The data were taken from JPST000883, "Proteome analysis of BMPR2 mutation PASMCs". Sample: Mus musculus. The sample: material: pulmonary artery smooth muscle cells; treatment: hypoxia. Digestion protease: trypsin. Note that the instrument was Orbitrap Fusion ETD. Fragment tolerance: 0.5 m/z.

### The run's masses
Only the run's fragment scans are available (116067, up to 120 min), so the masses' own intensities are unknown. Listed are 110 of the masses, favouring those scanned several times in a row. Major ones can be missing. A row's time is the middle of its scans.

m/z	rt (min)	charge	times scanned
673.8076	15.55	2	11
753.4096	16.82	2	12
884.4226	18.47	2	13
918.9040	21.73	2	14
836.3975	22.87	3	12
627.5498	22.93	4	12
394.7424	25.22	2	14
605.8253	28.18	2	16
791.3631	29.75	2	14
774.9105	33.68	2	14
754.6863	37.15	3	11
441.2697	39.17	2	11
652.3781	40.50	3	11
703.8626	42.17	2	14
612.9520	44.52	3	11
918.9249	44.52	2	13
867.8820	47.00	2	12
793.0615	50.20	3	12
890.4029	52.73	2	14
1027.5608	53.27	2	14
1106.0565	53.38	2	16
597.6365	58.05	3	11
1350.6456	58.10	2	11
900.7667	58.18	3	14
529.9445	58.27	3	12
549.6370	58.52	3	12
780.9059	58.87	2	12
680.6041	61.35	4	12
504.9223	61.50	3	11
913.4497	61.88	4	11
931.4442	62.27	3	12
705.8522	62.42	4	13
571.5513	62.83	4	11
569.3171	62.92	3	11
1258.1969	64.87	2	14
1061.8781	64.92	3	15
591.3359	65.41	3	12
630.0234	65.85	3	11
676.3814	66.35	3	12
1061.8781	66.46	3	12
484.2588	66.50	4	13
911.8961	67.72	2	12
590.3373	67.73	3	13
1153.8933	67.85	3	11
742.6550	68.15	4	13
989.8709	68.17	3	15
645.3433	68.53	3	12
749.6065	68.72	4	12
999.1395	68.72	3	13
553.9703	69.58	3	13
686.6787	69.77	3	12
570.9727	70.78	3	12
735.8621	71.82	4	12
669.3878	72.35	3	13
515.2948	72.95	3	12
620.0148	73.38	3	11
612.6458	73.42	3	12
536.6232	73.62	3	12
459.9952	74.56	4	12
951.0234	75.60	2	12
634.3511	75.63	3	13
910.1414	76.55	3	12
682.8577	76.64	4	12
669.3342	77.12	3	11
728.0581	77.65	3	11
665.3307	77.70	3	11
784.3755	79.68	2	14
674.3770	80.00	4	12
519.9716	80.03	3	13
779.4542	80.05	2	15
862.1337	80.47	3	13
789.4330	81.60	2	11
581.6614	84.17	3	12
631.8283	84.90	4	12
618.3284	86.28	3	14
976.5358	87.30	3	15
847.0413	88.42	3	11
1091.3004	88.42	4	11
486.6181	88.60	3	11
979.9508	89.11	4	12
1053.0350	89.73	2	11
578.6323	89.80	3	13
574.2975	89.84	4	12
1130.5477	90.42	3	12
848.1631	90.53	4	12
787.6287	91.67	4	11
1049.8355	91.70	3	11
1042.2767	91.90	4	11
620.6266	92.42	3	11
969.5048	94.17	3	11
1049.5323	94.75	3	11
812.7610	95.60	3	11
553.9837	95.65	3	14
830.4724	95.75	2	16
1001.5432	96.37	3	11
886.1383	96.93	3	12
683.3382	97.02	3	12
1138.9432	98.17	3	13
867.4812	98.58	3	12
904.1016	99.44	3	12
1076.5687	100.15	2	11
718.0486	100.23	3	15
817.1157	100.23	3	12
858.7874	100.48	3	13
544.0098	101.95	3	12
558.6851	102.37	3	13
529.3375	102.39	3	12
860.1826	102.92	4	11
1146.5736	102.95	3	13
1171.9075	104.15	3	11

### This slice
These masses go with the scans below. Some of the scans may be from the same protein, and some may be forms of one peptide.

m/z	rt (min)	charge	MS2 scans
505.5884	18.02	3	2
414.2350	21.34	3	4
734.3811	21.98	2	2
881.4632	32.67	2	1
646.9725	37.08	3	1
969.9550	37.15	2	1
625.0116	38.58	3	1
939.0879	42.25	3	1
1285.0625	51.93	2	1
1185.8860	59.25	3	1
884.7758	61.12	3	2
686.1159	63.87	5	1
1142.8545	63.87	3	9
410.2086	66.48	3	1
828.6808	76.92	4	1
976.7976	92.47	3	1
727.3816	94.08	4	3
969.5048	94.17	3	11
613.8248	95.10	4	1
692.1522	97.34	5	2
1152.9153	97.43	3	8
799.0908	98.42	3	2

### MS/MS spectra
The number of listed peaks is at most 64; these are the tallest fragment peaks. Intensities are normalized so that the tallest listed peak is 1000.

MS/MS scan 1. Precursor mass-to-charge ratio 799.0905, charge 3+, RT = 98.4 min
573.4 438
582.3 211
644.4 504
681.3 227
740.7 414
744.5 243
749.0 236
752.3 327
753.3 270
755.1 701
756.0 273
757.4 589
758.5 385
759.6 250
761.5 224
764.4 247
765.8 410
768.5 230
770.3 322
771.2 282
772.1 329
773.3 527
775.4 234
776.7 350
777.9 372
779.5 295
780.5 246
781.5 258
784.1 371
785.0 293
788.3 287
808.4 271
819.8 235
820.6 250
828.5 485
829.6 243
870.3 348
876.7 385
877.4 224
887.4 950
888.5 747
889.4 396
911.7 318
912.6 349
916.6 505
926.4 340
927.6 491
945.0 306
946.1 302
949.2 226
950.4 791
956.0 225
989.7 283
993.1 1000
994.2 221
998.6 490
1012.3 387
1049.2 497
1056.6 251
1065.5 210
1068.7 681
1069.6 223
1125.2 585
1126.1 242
Match: NAIDDGCVVPGAGAVEVALAEALIK
Probability: 90%
From: T-complex protein 1 subunit zeta (Cct6a, P80317)
Ions assigned: 573.4 (y5); 644.4 (y6); 755.1 (y16 2+); 757.4 (y7); 775.4 (b17-H2O 2+); 788.3 (b8); 819.8 (b18 2+); 828.5 (y8); 829.6 (y8 13C); 876.7 (b19 2+); 887.4 (b9); 927.6 (y9); 1012.3 (b22 2+); 1049.2 (y22 2+); 1056.6 (y10); 1068.7 (b23 2+); 1125.2 (b24 2+)

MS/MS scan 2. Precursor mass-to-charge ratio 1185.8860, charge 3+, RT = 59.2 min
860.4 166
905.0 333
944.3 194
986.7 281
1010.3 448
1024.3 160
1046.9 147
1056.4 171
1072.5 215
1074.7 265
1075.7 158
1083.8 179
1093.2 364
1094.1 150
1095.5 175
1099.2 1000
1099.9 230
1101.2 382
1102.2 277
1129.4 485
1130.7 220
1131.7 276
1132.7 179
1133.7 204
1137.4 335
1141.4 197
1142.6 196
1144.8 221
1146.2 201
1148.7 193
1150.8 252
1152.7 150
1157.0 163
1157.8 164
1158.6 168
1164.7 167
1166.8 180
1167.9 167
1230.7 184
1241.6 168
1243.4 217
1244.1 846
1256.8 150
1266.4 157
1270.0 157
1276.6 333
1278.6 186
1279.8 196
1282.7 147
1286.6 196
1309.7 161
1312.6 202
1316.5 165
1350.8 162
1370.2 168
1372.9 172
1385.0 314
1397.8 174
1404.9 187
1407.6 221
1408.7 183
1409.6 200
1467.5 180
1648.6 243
Match: LFPSGLDQKDMHGDSEYNIMFGPDIC(cam)GPGTKK at M+1
Probability: 80%
From: Calreticulin (Calr, P14211), if the peptide is right
Ions assigned: 860.4 (y8); 1072.5 (y10); 1074.7 (b19 2+); 1093.2 (y20 2+); 1099.2 (y30 3+); 1129.4 (y11); 1276.6 (y12); 1407.6 (y13); 1408.7 (y13 13C); 1409.6 (b13-NH3)

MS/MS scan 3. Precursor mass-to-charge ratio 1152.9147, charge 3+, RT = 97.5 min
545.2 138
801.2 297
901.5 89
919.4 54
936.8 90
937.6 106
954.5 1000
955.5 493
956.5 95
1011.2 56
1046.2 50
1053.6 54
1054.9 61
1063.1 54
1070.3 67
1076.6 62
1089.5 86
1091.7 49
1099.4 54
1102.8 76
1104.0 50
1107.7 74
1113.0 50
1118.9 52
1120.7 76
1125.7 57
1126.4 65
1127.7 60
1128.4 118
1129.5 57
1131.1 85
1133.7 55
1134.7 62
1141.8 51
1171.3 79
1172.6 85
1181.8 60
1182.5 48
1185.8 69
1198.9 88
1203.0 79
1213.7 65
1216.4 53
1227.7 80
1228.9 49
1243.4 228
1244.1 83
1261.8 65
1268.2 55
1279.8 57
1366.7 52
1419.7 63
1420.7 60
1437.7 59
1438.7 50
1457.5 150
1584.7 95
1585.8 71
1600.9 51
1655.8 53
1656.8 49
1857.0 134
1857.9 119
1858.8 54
Match: AATAPLLEAVDNLSAFASNPEFSSVPAQISPEGR
Probability: 90%
From: Talin-1 (Tln1, P26039)
Ions assigned: 545.2 (y5); 801.2 (y15 2+); 901.5 (y17 2+); 936.8 (y18 2+); 937.6 (b10); 954.5 (y9); 955.5 (y9 13C); 1046.2 (y20 2+); 1053.6 (y10); 1089.5 (y21 2+); 1227.7 (y12); 1228.9 (y12 13C); 1243.4 (b25-H2O 2+); 1279.8 (b13); 1366.7 (b14); 1419.7 (b15-H2O); 1437.7 (b15); 1438.7 (b15 13C); 1584.7 (b16); 1585.8 (b16 13C); 1600.9 (y15); 1655.8 (b17); 1656.8 (b17 13C); 1857.0 (b19); 1857.9 (b19 13C)

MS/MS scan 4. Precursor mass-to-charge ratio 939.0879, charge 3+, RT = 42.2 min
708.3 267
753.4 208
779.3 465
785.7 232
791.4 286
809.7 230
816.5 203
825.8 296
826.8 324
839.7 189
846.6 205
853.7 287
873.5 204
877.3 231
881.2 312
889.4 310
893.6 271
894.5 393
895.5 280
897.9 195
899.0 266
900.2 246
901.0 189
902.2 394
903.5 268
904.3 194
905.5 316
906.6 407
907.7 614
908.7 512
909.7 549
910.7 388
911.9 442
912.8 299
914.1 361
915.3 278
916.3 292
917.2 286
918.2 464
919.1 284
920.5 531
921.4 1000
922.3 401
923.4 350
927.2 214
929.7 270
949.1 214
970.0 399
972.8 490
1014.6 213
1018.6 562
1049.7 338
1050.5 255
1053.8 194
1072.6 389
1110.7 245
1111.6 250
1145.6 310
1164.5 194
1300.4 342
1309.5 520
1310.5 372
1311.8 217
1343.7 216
Match: KSPEC(cam)DKETSIC(cam)TDLDGVALC(cam)QC(cam)K at M+1
Probability: 85%
From: Protein HEG homolog 1 (Heg1, E9Q7X6)
Ions assigned: 708.3 (y5); 779.3 (y6); 826.8 (y14 2+ or b14 2+); 921.4 (y16 2+); 1018.6 (b18 2+); 1049.7 (y18 2+); 1053.8 (b19 2+); 1110.7 (b20 2+); 1300.4 (y22 2+); 1343.7 (y23 2+)

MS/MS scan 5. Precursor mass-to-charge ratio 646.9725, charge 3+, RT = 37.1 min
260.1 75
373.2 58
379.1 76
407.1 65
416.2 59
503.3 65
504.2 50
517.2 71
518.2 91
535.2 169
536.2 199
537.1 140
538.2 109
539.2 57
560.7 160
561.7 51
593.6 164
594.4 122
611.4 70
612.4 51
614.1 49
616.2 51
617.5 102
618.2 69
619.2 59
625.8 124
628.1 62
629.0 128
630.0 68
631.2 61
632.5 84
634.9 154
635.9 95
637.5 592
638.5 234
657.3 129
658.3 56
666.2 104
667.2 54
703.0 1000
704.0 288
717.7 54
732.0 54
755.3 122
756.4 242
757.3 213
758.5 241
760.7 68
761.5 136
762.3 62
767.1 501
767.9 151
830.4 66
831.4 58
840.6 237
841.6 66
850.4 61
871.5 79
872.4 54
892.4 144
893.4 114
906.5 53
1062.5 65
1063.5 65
Match: SGDFQMSPYTDVPKNPR
Probability: 90%
From: Protein HEG homolog 1 (Heg1, E9Q7X6)
Ions assigned: 260.1 (b3); 407.1 (b4); 517.2 (b5-H2O); 518.2 (b5-NH3); 535.2 (b5); 560.7 (y14 3+); 611.4 (y5); 637.5 (y11 2+); 666.2 (b6); 667.2 (b6 13C); 703.0 (y12 2+); 767.1 (y13 2+); 840.6 (y14 2+); 850.4 (b8)

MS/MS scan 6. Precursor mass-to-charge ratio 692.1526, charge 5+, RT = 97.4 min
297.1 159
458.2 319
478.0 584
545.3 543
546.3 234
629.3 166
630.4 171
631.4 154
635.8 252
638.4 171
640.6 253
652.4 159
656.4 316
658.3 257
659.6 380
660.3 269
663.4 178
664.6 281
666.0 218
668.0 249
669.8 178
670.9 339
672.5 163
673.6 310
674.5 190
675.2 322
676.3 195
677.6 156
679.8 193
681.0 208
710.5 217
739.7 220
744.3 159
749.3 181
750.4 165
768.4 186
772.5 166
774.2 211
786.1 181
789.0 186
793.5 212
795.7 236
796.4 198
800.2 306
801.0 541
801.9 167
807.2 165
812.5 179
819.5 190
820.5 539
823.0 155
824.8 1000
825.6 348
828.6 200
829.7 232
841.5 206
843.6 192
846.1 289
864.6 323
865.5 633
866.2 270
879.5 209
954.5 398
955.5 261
The same neutral mass as scan 3, at another charge and at about the same time. The peaks in common include scan 3's y5, y9 and y15 2+.
Match: AATAPLLEAVDNLSAFASNPEFSSVPAQISPEGR
Probability: 60%
From: Talin-1 (Tln1, P26039), if the peptide is right
Ions assigned: 297.1 (b4-H2O); 458.2 (y4); 478.0 (y9 2+); 545.3 (y5); 546.3 (y5 13C); 638.4 (b7); 658.3 (y6); 749.3 (b8-H2O); 768.4 (y7-H2O); 801.0 (y15 2+); 820.5 (b9-H2O); 828.6 (b17 2+); 954.5 (y9); 955.5 (y9 13C)

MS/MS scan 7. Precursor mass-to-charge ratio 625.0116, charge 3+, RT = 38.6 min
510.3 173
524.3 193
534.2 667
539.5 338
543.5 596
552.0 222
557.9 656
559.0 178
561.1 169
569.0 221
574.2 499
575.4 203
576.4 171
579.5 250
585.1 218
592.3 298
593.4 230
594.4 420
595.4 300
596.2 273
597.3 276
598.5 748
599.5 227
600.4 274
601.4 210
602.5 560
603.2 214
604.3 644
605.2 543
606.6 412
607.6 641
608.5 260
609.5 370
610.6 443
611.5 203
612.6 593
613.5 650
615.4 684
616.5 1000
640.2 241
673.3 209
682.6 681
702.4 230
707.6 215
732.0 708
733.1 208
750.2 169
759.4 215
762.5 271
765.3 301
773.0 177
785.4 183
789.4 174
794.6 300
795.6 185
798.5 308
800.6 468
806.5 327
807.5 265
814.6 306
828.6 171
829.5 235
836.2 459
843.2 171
Match: TTAHVSREPSTVFISLK
Probability: 99%
From: Protein HEG homolog 1 (Heg1, E9Q7X6)
Ions assigned: 510.3 (b5); 534.2 (b10 2+ or y14 3+); 597.3 (b6); 607.6 (y5); 608.5 (y5 13C); 682.6 (y12 2+); 707.6 (b13 2+); 732.0 (y13 2+); 800.6 (y14 2+); 836.2 (y15 2+)

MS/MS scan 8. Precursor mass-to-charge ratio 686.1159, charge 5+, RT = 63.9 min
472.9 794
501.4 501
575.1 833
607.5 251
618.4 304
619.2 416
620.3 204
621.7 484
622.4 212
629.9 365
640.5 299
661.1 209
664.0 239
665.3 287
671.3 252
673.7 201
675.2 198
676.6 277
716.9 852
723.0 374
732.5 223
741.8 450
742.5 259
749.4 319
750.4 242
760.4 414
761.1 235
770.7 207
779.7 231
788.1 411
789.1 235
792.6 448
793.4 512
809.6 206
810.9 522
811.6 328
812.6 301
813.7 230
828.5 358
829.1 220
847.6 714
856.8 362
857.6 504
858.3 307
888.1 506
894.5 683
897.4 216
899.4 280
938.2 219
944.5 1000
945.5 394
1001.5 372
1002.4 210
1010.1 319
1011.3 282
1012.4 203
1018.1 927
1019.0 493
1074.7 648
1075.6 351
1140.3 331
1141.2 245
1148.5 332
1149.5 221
Match: LFPSGLDQKDMHGDSEYNIMFGPDIC(cam)GPGTK
Probability: 90%
From: Calreticulin (Calr, P14211)
Ions assigned: 619.2 (y6); 620.3 (y6 13C); 640.5 (y12 2+); 716.9 (b19 3+); 732.5 (y7 or y20 3+); 809.6 (b21 3+); 847.6 (y8); 938.2 (y25 3+); 944.5 (y9); 945.5 (y9 13C); 1001.5 (y10); 1002.4 (y10 13C); 1018.1 (b18 2+); 1074.7 (b19 2+); 1140.3 (b20 2+); 1148.5 (y11); 1149.5 (y11 13C)

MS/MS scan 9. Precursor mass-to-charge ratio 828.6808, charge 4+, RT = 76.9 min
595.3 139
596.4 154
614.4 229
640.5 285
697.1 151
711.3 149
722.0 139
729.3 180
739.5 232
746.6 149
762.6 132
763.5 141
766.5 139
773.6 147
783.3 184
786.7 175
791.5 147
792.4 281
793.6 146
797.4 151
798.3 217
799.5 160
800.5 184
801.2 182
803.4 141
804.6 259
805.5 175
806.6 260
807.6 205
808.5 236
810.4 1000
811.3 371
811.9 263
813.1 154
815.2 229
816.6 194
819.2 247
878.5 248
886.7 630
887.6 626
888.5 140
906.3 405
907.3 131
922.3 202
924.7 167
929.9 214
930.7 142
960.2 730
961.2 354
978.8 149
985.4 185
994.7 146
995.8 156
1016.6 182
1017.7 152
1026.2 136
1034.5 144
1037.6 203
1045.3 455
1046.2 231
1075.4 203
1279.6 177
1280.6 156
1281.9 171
Match: IPEALAGPPNDFGLFLSDDDPKKGIWLEAGK at M+1
Probability: 70%
Not ruled out: IPEALAGPPN(deam)DFGLFLSDDDPKKGIWLEAGK (confidence 5%)
From: Talin-1 (Tln1, P26039), if the peptide is right
Ions assigned for the first candidate: 595.3 (b6); 816.6 (y7); 886.7 (y16 2+); 906.3 (y25 3+); 960.2 (y17 2+); 1016.6 (y18 2+); 1045.3 (y19 2+); 1279.6 (b13); 1280.6 (b13 13C); 1281.9 (y23 2+)

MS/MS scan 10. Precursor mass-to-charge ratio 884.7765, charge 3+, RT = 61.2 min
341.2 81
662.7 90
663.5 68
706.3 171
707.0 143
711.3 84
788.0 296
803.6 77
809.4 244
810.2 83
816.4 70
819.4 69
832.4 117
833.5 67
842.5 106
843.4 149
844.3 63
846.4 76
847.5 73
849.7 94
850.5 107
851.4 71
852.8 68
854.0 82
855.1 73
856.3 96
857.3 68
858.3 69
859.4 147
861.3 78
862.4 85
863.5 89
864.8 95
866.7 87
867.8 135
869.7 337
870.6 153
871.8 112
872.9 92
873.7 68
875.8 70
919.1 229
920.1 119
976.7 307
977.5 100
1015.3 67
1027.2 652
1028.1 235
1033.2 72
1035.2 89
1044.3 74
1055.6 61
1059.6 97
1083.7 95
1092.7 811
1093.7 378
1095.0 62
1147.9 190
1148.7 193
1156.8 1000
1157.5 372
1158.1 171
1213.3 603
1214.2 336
Match: NLLQMTDVYYSPTNVRNPELER
Probability: 90%
From: Protein HEG homolog 1 (Heg1, E9Q7X6)
Ions assigned: 341.2 (b3); 662.7 (y11 2+); 706.3 (y12 2+); 788.0 (y13 2+); 809.4 (y20 3+); 816.4 (b7); 869.7 (y14 2+); 919.1 (y15 2+); 976.7 (y16 2+); 1027.2 (y17 2+); 1083.7 (y18-H2O 2+); 1092.7 (y18 2+); 1156.8 (y19 2+); 1213.3 (y20 2+)

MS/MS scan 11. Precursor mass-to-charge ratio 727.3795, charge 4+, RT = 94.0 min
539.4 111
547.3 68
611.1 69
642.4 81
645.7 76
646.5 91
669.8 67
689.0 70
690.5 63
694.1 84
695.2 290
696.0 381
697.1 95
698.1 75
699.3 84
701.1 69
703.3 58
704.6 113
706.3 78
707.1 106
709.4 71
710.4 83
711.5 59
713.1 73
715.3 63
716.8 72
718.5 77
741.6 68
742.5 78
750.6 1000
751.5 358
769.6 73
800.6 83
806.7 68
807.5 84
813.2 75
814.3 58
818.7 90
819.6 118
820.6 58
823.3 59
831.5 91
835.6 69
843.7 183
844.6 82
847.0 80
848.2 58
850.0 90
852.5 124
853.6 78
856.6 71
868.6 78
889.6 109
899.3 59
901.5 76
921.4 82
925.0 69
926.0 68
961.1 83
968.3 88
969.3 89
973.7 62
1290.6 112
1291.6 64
Match: GLYGINEDVFLSVPC(cam)ILGQNGISDVVK
Probability: 60%
From: L-lactate dehydrogenase A chain (Ldha, P06151), if the peptide is right
Ions assigned: 547.3 (y5); 642.4 (y6-H2O); 699.3 (y7-H2O); 704.6 (b13 2+); 750.6 (y14 2+); 831.5 (y8); 843.7 (y16 2+); 889.6 (b16 2+); 973.7 (y18 2+); 1290.6 (b12-H2O)

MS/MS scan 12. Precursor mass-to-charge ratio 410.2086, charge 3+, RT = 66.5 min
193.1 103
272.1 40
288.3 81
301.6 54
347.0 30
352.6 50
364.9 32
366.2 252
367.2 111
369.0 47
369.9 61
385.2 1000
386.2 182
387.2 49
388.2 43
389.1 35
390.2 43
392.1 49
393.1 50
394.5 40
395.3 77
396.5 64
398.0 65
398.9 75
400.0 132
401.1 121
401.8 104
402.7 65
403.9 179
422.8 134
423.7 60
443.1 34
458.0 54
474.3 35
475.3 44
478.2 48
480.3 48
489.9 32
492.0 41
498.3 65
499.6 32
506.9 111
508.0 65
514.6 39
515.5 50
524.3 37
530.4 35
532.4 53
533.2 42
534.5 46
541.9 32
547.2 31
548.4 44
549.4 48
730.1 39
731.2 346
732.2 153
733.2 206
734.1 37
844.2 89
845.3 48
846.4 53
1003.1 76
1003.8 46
Match: AAAAAAAAQM(ox)HTK
Probability: 95%
From: Microtubule cross-linking factor 3 (Mtcl3, Q6NZL0)
Ions assigned: 193.1 (y3 2+); 366.2 (y6 2+); 385.2 (y3); 386.2 (y3 13C); 401.8 (y7 2+); 422.8 (b10 2+); 498.3 (b7); 541.9 (b12 2+); 731.2 (y6); 732.2 (y6 13C); 844.2 (b10); 845.3 (b10 13C)

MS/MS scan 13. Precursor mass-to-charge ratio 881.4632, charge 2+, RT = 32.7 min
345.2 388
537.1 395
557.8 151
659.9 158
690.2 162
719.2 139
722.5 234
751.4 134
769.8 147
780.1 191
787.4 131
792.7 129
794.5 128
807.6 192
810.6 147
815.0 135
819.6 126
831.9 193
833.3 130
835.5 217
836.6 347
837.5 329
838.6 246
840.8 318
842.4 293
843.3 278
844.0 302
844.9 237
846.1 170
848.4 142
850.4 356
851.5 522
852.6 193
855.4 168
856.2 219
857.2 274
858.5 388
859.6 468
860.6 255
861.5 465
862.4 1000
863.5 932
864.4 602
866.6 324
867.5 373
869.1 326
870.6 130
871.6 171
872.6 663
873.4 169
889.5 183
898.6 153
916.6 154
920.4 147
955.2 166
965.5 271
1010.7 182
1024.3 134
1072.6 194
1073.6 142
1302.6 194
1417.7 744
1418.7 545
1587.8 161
Match: VSKEMDRETLIDVAR
Probability: 99%
From: T-complex protein 1 subunit zeta (Cct6a, P80317)
Ions assigned: 345.2 (y3); 537.1 (y9 2+); 659.9 (y11 2+); 690.2 (b6); 787.4 (y7); 794.5 (b14 2+); 831.9 (y14 2+); 872.6 (precursor-H2O 2+); 898.6 (y8-H2O); 916.6 (y8); 1072.6 (y9); 1073.6 (y9 13C); 1302.6 (b11); 1417.7 (b12); 1418.7 (b12 13C); 1587.8 (b14)

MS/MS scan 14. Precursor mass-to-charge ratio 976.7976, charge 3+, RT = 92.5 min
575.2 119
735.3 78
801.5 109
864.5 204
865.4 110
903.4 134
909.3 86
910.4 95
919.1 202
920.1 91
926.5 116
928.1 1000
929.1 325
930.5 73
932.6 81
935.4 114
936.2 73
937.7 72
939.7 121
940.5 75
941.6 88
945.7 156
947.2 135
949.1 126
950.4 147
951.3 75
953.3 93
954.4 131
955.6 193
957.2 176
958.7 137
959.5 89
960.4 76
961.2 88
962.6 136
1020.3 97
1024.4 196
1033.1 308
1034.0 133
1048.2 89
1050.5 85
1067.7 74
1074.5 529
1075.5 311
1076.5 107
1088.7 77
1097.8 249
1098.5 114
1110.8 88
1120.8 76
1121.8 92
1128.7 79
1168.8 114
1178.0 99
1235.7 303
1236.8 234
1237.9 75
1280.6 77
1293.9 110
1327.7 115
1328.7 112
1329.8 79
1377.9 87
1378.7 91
Match: VMDFLEEPIPGVGTYDDFNTIDWVR
Probability: 90%
From: H(+)/Cl(-) exchange transporter 5 (Clcn5, Q9WVD4)
Ions assigned: 575.2 (y4); 735.3 (b6); 801.5 (y13 2+); 864.5 (b7); 865.4 (b7 13C); 903.4 (y7); 928.1 (y16 2+); 961.2 (b8); 1033.1 (y18 2+); 1050.5 (y8); 1074.5 (b9); 1075.5 (b9 13C); 1088.7 (y19-H2O 2+); 1097.8 (y19 2+); 1280.6 (y10); 1327.7 (b12); 1328.7 (b12 13C); 1377.9 (b24 2+)

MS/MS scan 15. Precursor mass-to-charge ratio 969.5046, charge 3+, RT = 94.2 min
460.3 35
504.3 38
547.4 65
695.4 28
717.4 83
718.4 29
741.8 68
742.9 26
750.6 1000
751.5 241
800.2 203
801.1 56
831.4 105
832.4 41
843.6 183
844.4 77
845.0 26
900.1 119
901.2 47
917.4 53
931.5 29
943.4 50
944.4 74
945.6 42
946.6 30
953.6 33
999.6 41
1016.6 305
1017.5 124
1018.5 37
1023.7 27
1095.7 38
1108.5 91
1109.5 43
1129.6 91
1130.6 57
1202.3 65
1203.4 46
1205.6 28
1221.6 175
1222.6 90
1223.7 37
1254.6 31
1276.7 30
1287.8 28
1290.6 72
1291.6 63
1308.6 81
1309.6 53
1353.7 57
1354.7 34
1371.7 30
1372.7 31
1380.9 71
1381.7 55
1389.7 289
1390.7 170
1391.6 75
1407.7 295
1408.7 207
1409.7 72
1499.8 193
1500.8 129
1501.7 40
Match: GLYGINEDVFLSVPC(cam)ILGQNGISDVVK
Probability: 90%
From: L-lactate dehydrogenase A chain (Ldha, P06151)
Ions assigned: 460.3 (y4); 504.3 (b5); 547.4 (y5); 695.4 (b13-H2O 2+); 717.4 (y7); 718.4 (y7 13C); 750.6 (y14 2+); 800.2 (y15 2+); 831.4 (y8); 832.4 (y8 13C); 843.6 (y16 2+); 900.1 (y17 2+); 943.4 (b9-H2O); 944.4 (b9-NH3); 945.6 (b9-NH3 13C); 999.6 (y10-NH3); 1016.6 (y10); 1017.5 (y10 13C); 1108.5 (b10); 1109.5 (b10 13C); 1129.6 (y11); 1130.6 (y11 13C); 1202.3 (y22 2+); 1221.6 (b11); 1222.6 (b11 13C); 1290.6 (b12-H2O); 1308.6 (b12); 1309.6 (b12 13C); 1371.7 (b26-H2O 2+); 1380.9 (b26 2+); 1389.7 (b13-H2O); 1390.7 (b13-H2O 13C); 1407.7 (b13); 1408.7 (b13 13C); 1499.8 (y14); 1500.8 (y14 13C)

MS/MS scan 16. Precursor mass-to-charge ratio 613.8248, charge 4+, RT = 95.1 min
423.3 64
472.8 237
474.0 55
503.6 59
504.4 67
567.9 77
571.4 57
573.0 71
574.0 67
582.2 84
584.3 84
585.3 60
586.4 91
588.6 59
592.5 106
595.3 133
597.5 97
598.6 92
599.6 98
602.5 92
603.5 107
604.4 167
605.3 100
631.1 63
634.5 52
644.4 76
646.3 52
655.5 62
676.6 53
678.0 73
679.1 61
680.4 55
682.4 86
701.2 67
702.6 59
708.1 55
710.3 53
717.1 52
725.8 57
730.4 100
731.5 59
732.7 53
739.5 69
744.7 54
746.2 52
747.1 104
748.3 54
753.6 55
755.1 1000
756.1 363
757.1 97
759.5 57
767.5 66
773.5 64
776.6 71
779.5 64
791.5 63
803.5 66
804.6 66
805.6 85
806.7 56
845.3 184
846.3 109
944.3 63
Compared with scan 1, this peptide measures about 57.02 Da heavier. Shared peaks include scan 1's y6 and y16 2+. Shifted by that mass: that scan's b8 to 845.3, b9 to 944.3.
Match: NAIDDGC(cam)VVPGAGAVEVALAEALIK
Probability: 90%
From: T-complex protein 1 subunit zeta (Cct6a, P80317)
Ions assigned: 472.8 (b9 2+); 586.4 (b6); 644.4 (y6); 746.2 (b7); 755.1 (y16 2+); 845.3 (b8); 846.3 (b8 13C); 944.3 (b9)

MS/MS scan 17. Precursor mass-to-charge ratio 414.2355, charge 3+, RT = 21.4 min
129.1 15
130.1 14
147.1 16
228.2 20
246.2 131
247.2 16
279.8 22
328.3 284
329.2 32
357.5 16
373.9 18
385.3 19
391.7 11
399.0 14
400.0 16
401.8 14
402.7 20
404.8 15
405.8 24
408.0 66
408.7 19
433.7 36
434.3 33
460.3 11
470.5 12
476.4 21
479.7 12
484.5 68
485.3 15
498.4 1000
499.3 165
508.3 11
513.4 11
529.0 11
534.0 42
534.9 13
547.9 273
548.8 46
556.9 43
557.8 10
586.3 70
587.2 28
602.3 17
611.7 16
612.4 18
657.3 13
Match: no reliable match

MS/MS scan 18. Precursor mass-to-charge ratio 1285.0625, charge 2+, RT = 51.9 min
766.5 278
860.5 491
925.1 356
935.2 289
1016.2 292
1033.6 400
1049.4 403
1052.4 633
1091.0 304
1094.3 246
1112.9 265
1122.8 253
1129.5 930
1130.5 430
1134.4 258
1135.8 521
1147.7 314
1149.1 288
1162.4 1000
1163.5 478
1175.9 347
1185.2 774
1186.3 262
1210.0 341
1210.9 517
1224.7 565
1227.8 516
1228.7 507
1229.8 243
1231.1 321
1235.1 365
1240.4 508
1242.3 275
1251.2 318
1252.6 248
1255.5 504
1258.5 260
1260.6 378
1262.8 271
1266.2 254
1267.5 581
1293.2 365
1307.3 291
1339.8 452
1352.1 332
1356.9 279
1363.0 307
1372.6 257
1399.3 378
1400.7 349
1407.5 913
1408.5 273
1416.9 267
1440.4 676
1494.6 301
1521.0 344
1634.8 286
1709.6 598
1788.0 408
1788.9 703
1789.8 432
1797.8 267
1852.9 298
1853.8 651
Match: DMHGDSEYNIMFGPDIC(cam)GPGTKK
Probability: 90%
From: Calreticulin (Calr, P14211)
Ions assigned: 860.5 (y8); 935.2 (b8); 1049.4 (b9); 1129.5 (y11); 1130.5 (y11 13C); 1134.4 (a10); 1162.4 (b10); 1163.5 (b10 13C); 1227.8 (y22 2+); 1258.5 (y12-H2O); 1407.5 (y13); 1408.5 (y13 13C); 1440.4 (b12); 1521.0 (y14); 1634.8 (y15); 1709.6 (b15); 1797.8 (y16)

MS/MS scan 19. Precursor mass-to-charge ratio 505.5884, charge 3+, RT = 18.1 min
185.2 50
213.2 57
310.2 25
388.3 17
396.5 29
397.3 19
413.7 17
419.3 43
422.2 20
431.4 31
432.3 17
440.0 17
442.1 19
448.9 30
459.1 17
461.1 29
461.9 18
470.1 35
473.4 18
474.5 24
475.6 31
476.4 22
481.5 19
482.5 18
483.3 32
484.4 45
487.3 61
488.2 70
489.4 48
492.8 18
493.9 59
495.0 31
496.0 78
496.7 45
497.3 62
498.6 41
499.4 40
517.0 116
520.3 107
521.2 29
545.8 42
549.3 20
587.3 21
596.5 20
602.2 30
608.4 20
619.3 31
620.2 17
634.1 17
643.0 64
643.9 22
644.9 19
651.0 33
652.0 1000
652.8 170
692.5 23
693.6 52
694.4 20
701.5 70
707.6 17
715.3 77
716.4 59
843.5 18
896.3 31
Match: IVSSKDYCVTANSK
Probability: 99%
From: L-lactate dehydrogenase A chain (Ldha, P06151)
Ions assigned: 185.2 (a2); 213.2 (b2); 419.3 (y4); 448.9 (b8 2+); 497.3 (b5-H2O); 520.3 (y5); 521.2 (y5 13C); 608.4 (y11 2+); 619.3 (y6); 652.0 (y12 2+); 701.5 (y13 2+); 896.3 (b8)

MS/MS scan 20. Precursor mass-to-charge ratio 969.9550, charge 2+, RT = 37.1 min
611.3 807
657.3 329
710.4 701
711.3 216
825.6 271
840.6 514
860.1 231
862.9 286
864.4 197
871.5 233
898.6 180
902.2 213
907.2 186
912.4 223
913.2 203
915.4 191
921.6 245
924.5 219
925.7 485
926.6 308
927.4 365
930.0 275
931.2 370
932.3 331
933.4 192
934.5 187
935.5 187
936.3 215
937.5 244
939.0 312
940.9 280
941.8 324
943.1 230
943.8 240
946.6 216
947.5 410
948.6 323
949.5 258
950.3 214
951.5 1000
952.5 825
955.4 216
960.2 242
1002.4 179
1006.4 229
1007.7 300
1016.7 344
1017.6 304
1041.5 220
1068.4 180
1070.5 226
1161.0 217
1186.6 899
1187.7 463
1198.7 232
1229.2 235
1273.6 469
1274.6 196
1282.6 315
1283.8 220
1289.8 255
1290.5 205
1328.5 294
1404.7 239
Match: SGDFQMSPYTDVPKNPR
Probability: 99%
From: Protein HEG homolog 1 (Heg1, E9Q7X6)
Ions assigned: 611.3 (y5); 710.4 (y6); 711.3 (y6 13C); 840.6 (y14 2+); 1186.6 (y10); 1187.7 (y10 13C); 1273.6 (y11); 1274.6 (y11 13C); 1328.5 (b12); 1404.7 (y12)

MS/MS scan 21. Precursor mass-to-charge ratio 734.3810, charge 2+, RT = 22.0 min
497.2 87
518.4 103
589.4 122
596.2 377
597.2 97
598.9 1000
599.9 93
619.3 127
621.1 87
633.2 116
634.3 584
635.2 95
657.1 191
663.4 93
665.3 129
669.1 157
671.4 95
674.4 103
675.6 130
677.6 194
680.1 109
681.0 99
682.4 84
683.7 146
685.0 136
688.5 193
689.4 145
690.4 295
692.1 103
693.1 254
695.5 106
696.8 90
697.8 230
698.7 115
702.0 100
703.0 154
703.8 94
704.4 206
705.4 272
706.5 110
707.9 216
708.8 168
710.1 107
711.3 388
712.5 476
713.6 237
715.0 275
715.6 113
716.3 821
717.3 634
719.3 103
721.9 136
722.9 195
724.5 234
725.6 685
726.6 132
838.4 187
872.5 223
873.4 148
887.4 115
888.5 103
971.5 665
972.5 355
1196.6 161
Match: VTAPQPAANGDLASR
Probability: 90%
From: Calcium-transporting ATPase type 2C member 1 (Atp2c1, Q80XR2)
Ions assigned: 497.2 (b5); 598.9 (y12 2+); 634.3 (y13 2+); 665.3 (b7); 685.0 (y14 2+); 719.3 (b8-NH3); 725.6 (precursor-H2O 2+); 971.5 (y10); 972.5 (y10 13C); 1196.6 (y12)

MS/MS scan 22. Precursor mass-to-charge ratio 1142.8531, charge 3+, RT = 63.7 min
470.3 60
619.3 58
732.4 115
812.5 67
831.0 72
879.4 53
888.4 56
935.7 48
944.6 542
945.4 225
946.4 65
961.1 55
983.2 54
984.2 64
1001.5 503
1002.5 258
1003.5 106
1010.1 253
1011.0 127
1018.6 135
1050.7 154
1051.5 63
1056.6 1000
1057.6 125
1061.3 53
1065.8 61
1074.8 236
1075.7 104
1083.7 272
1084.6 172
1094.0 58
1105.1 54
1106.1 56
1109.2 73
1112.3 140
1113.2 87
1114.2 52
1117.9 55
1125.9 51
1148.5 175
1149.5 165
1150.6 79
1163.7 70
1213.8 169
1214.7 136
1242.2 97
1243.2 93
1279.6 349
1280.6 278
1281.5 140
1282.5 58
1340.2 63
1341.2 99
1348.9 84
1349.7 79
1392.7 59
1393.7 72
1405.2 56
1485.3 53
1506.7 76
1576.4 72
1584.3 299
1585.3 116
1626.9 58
The same neutral mass as scan 8, in a different charge state and at about the same time. Shared peaks include that scan's b19 2+, y6, y9, y10 and y11.
Match: LFPSGLDQKDMHGDSEYNIMFGPDIC(cam)GPGTK
Probability: 90%
From: Calreticulin (Calr, P14211)
Ions assigned: 619.3 (y6); 732.4 (y7); 879.4 (b16 2+); 944.6 (y9); 945.4 (y9 13C); 961.1 (b17 2+); 1001.5 (y10); 1002.5 (y10 13C); 1056.6 (y29 3+); 1074.8 (b19 2+); 1148.5 (y11); 1163.7 (y21 2+); 1213.8 (b21 2+); 1242.2 (b22 2+); 1279.6 (y12); 1280.6 (y12 13C); 1392.7 (y13); 1506.7 (y14)

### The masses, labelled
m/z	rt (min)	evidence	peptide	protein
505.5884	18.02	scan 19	IVSSKDYCVTANSK	Ldha
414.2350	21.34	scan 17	no label	-
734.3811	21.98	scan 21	VTAPQPAANGDLASR	Atp2c1
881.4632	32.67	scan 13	VSKEMDRETLIDVAR	Cct6a
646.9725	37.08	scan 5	SGDFQMSPYTDVPKNPR	Heg1
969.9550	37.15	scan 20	SGDFQMSPYTDVPKNPR	Heg1
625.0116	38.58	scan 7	TTAHVSREPSTVFISLK	Heg1
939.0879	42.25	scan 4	KSPEC(cam)DKETSIC(cam)TDLDGVALC(cam)QC(cam)K at M+1	Heg1
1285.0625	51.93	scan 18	DMHGDSEYNIMFGPDIC(cam)GPGTKK	Calr
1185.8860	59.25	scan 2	LFPSGLDQKDMHGDSEYNIMFGPDIC(cam)GPGTKK at M+1 (uncertain)	Calr, if the peptide is right
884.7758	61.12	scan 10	NLLQMTDVYYSPTNVRNPELER	Heg1
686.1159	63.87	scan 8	LFPSGLDQKDMHGDSEYNIMFGPDIC(cam)GPGTK	Calr
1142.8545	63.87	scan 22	LFPSGLDQKDMHGDSEYNIMFGPDIC(cam)GPGTK	Calr
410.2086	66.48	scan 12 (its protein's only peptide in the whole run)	AAAAAAAAQM(ox)HTK	Mtcl3 (rests on one peptide)
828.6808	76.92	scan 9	IPEALAGPPNDFGLFLSDDDPKKGIWLEAGK at M+1 (uncertain)	Tln1, if the peptide is right
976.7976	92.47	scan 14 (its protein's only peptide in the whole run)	VMDFLEEPIPGVGTYDDFNTIDWVR	Clcn5 (rests on one peptide)
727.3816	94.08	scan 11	GLYGINEDVFLSVPC(cam)ILGQNGISDVVK (uncertain)	Ldha, if the peptide is right
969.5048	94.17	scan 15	GLYGINEDVFLSVPC(cam)ILGQNGISDVVK	Ldha
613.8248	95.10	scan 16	NAIDDGC(cam)VVPGAGAVEVALAEALIK	Cct6a
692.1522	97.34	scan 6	AATAPLLEAVDNLSAFASNPEFSSVPAQISPEGR (uncertain)	Tln1, if the peptide is right
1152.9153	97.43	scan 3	AATAPLLEAVDNLSAFASNPEFSSVPAQISPEGR	Tln1
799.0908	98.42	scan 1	NAIDDGCVVPGAGAVEVALAEALIK	Cct6a

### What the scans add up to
- Scans 1, 13 and 16: 2 peptides of T-complex protein 1 subunit zeta (Cct6a, P80317). These scans cover residues 139-153 and 400-424 of its 531 residues.
- Scans 4, 5, 7, 10 and 20: 4 peptides of Protein HEG homolog 1 (Heg1, E9Q7X6). These scans cover residues 1069-1085, 1136-1159, 1243-1259 and 1278-1299 of its 1337 residues.
- Scans 8, 18 and 22: 2 peptides of Calreticulin (Calr, P14211). These scans cover residues 112-143 of its 416 residues. Scan 2 may belong here too.
- Scans 15 and 19: 2 peptides of L-lactate dehydrogenase A chain (Ldha, P06151). These scans cover residues 77-90 and 279-305 of its 332 residues. Scan 11 may belong here too.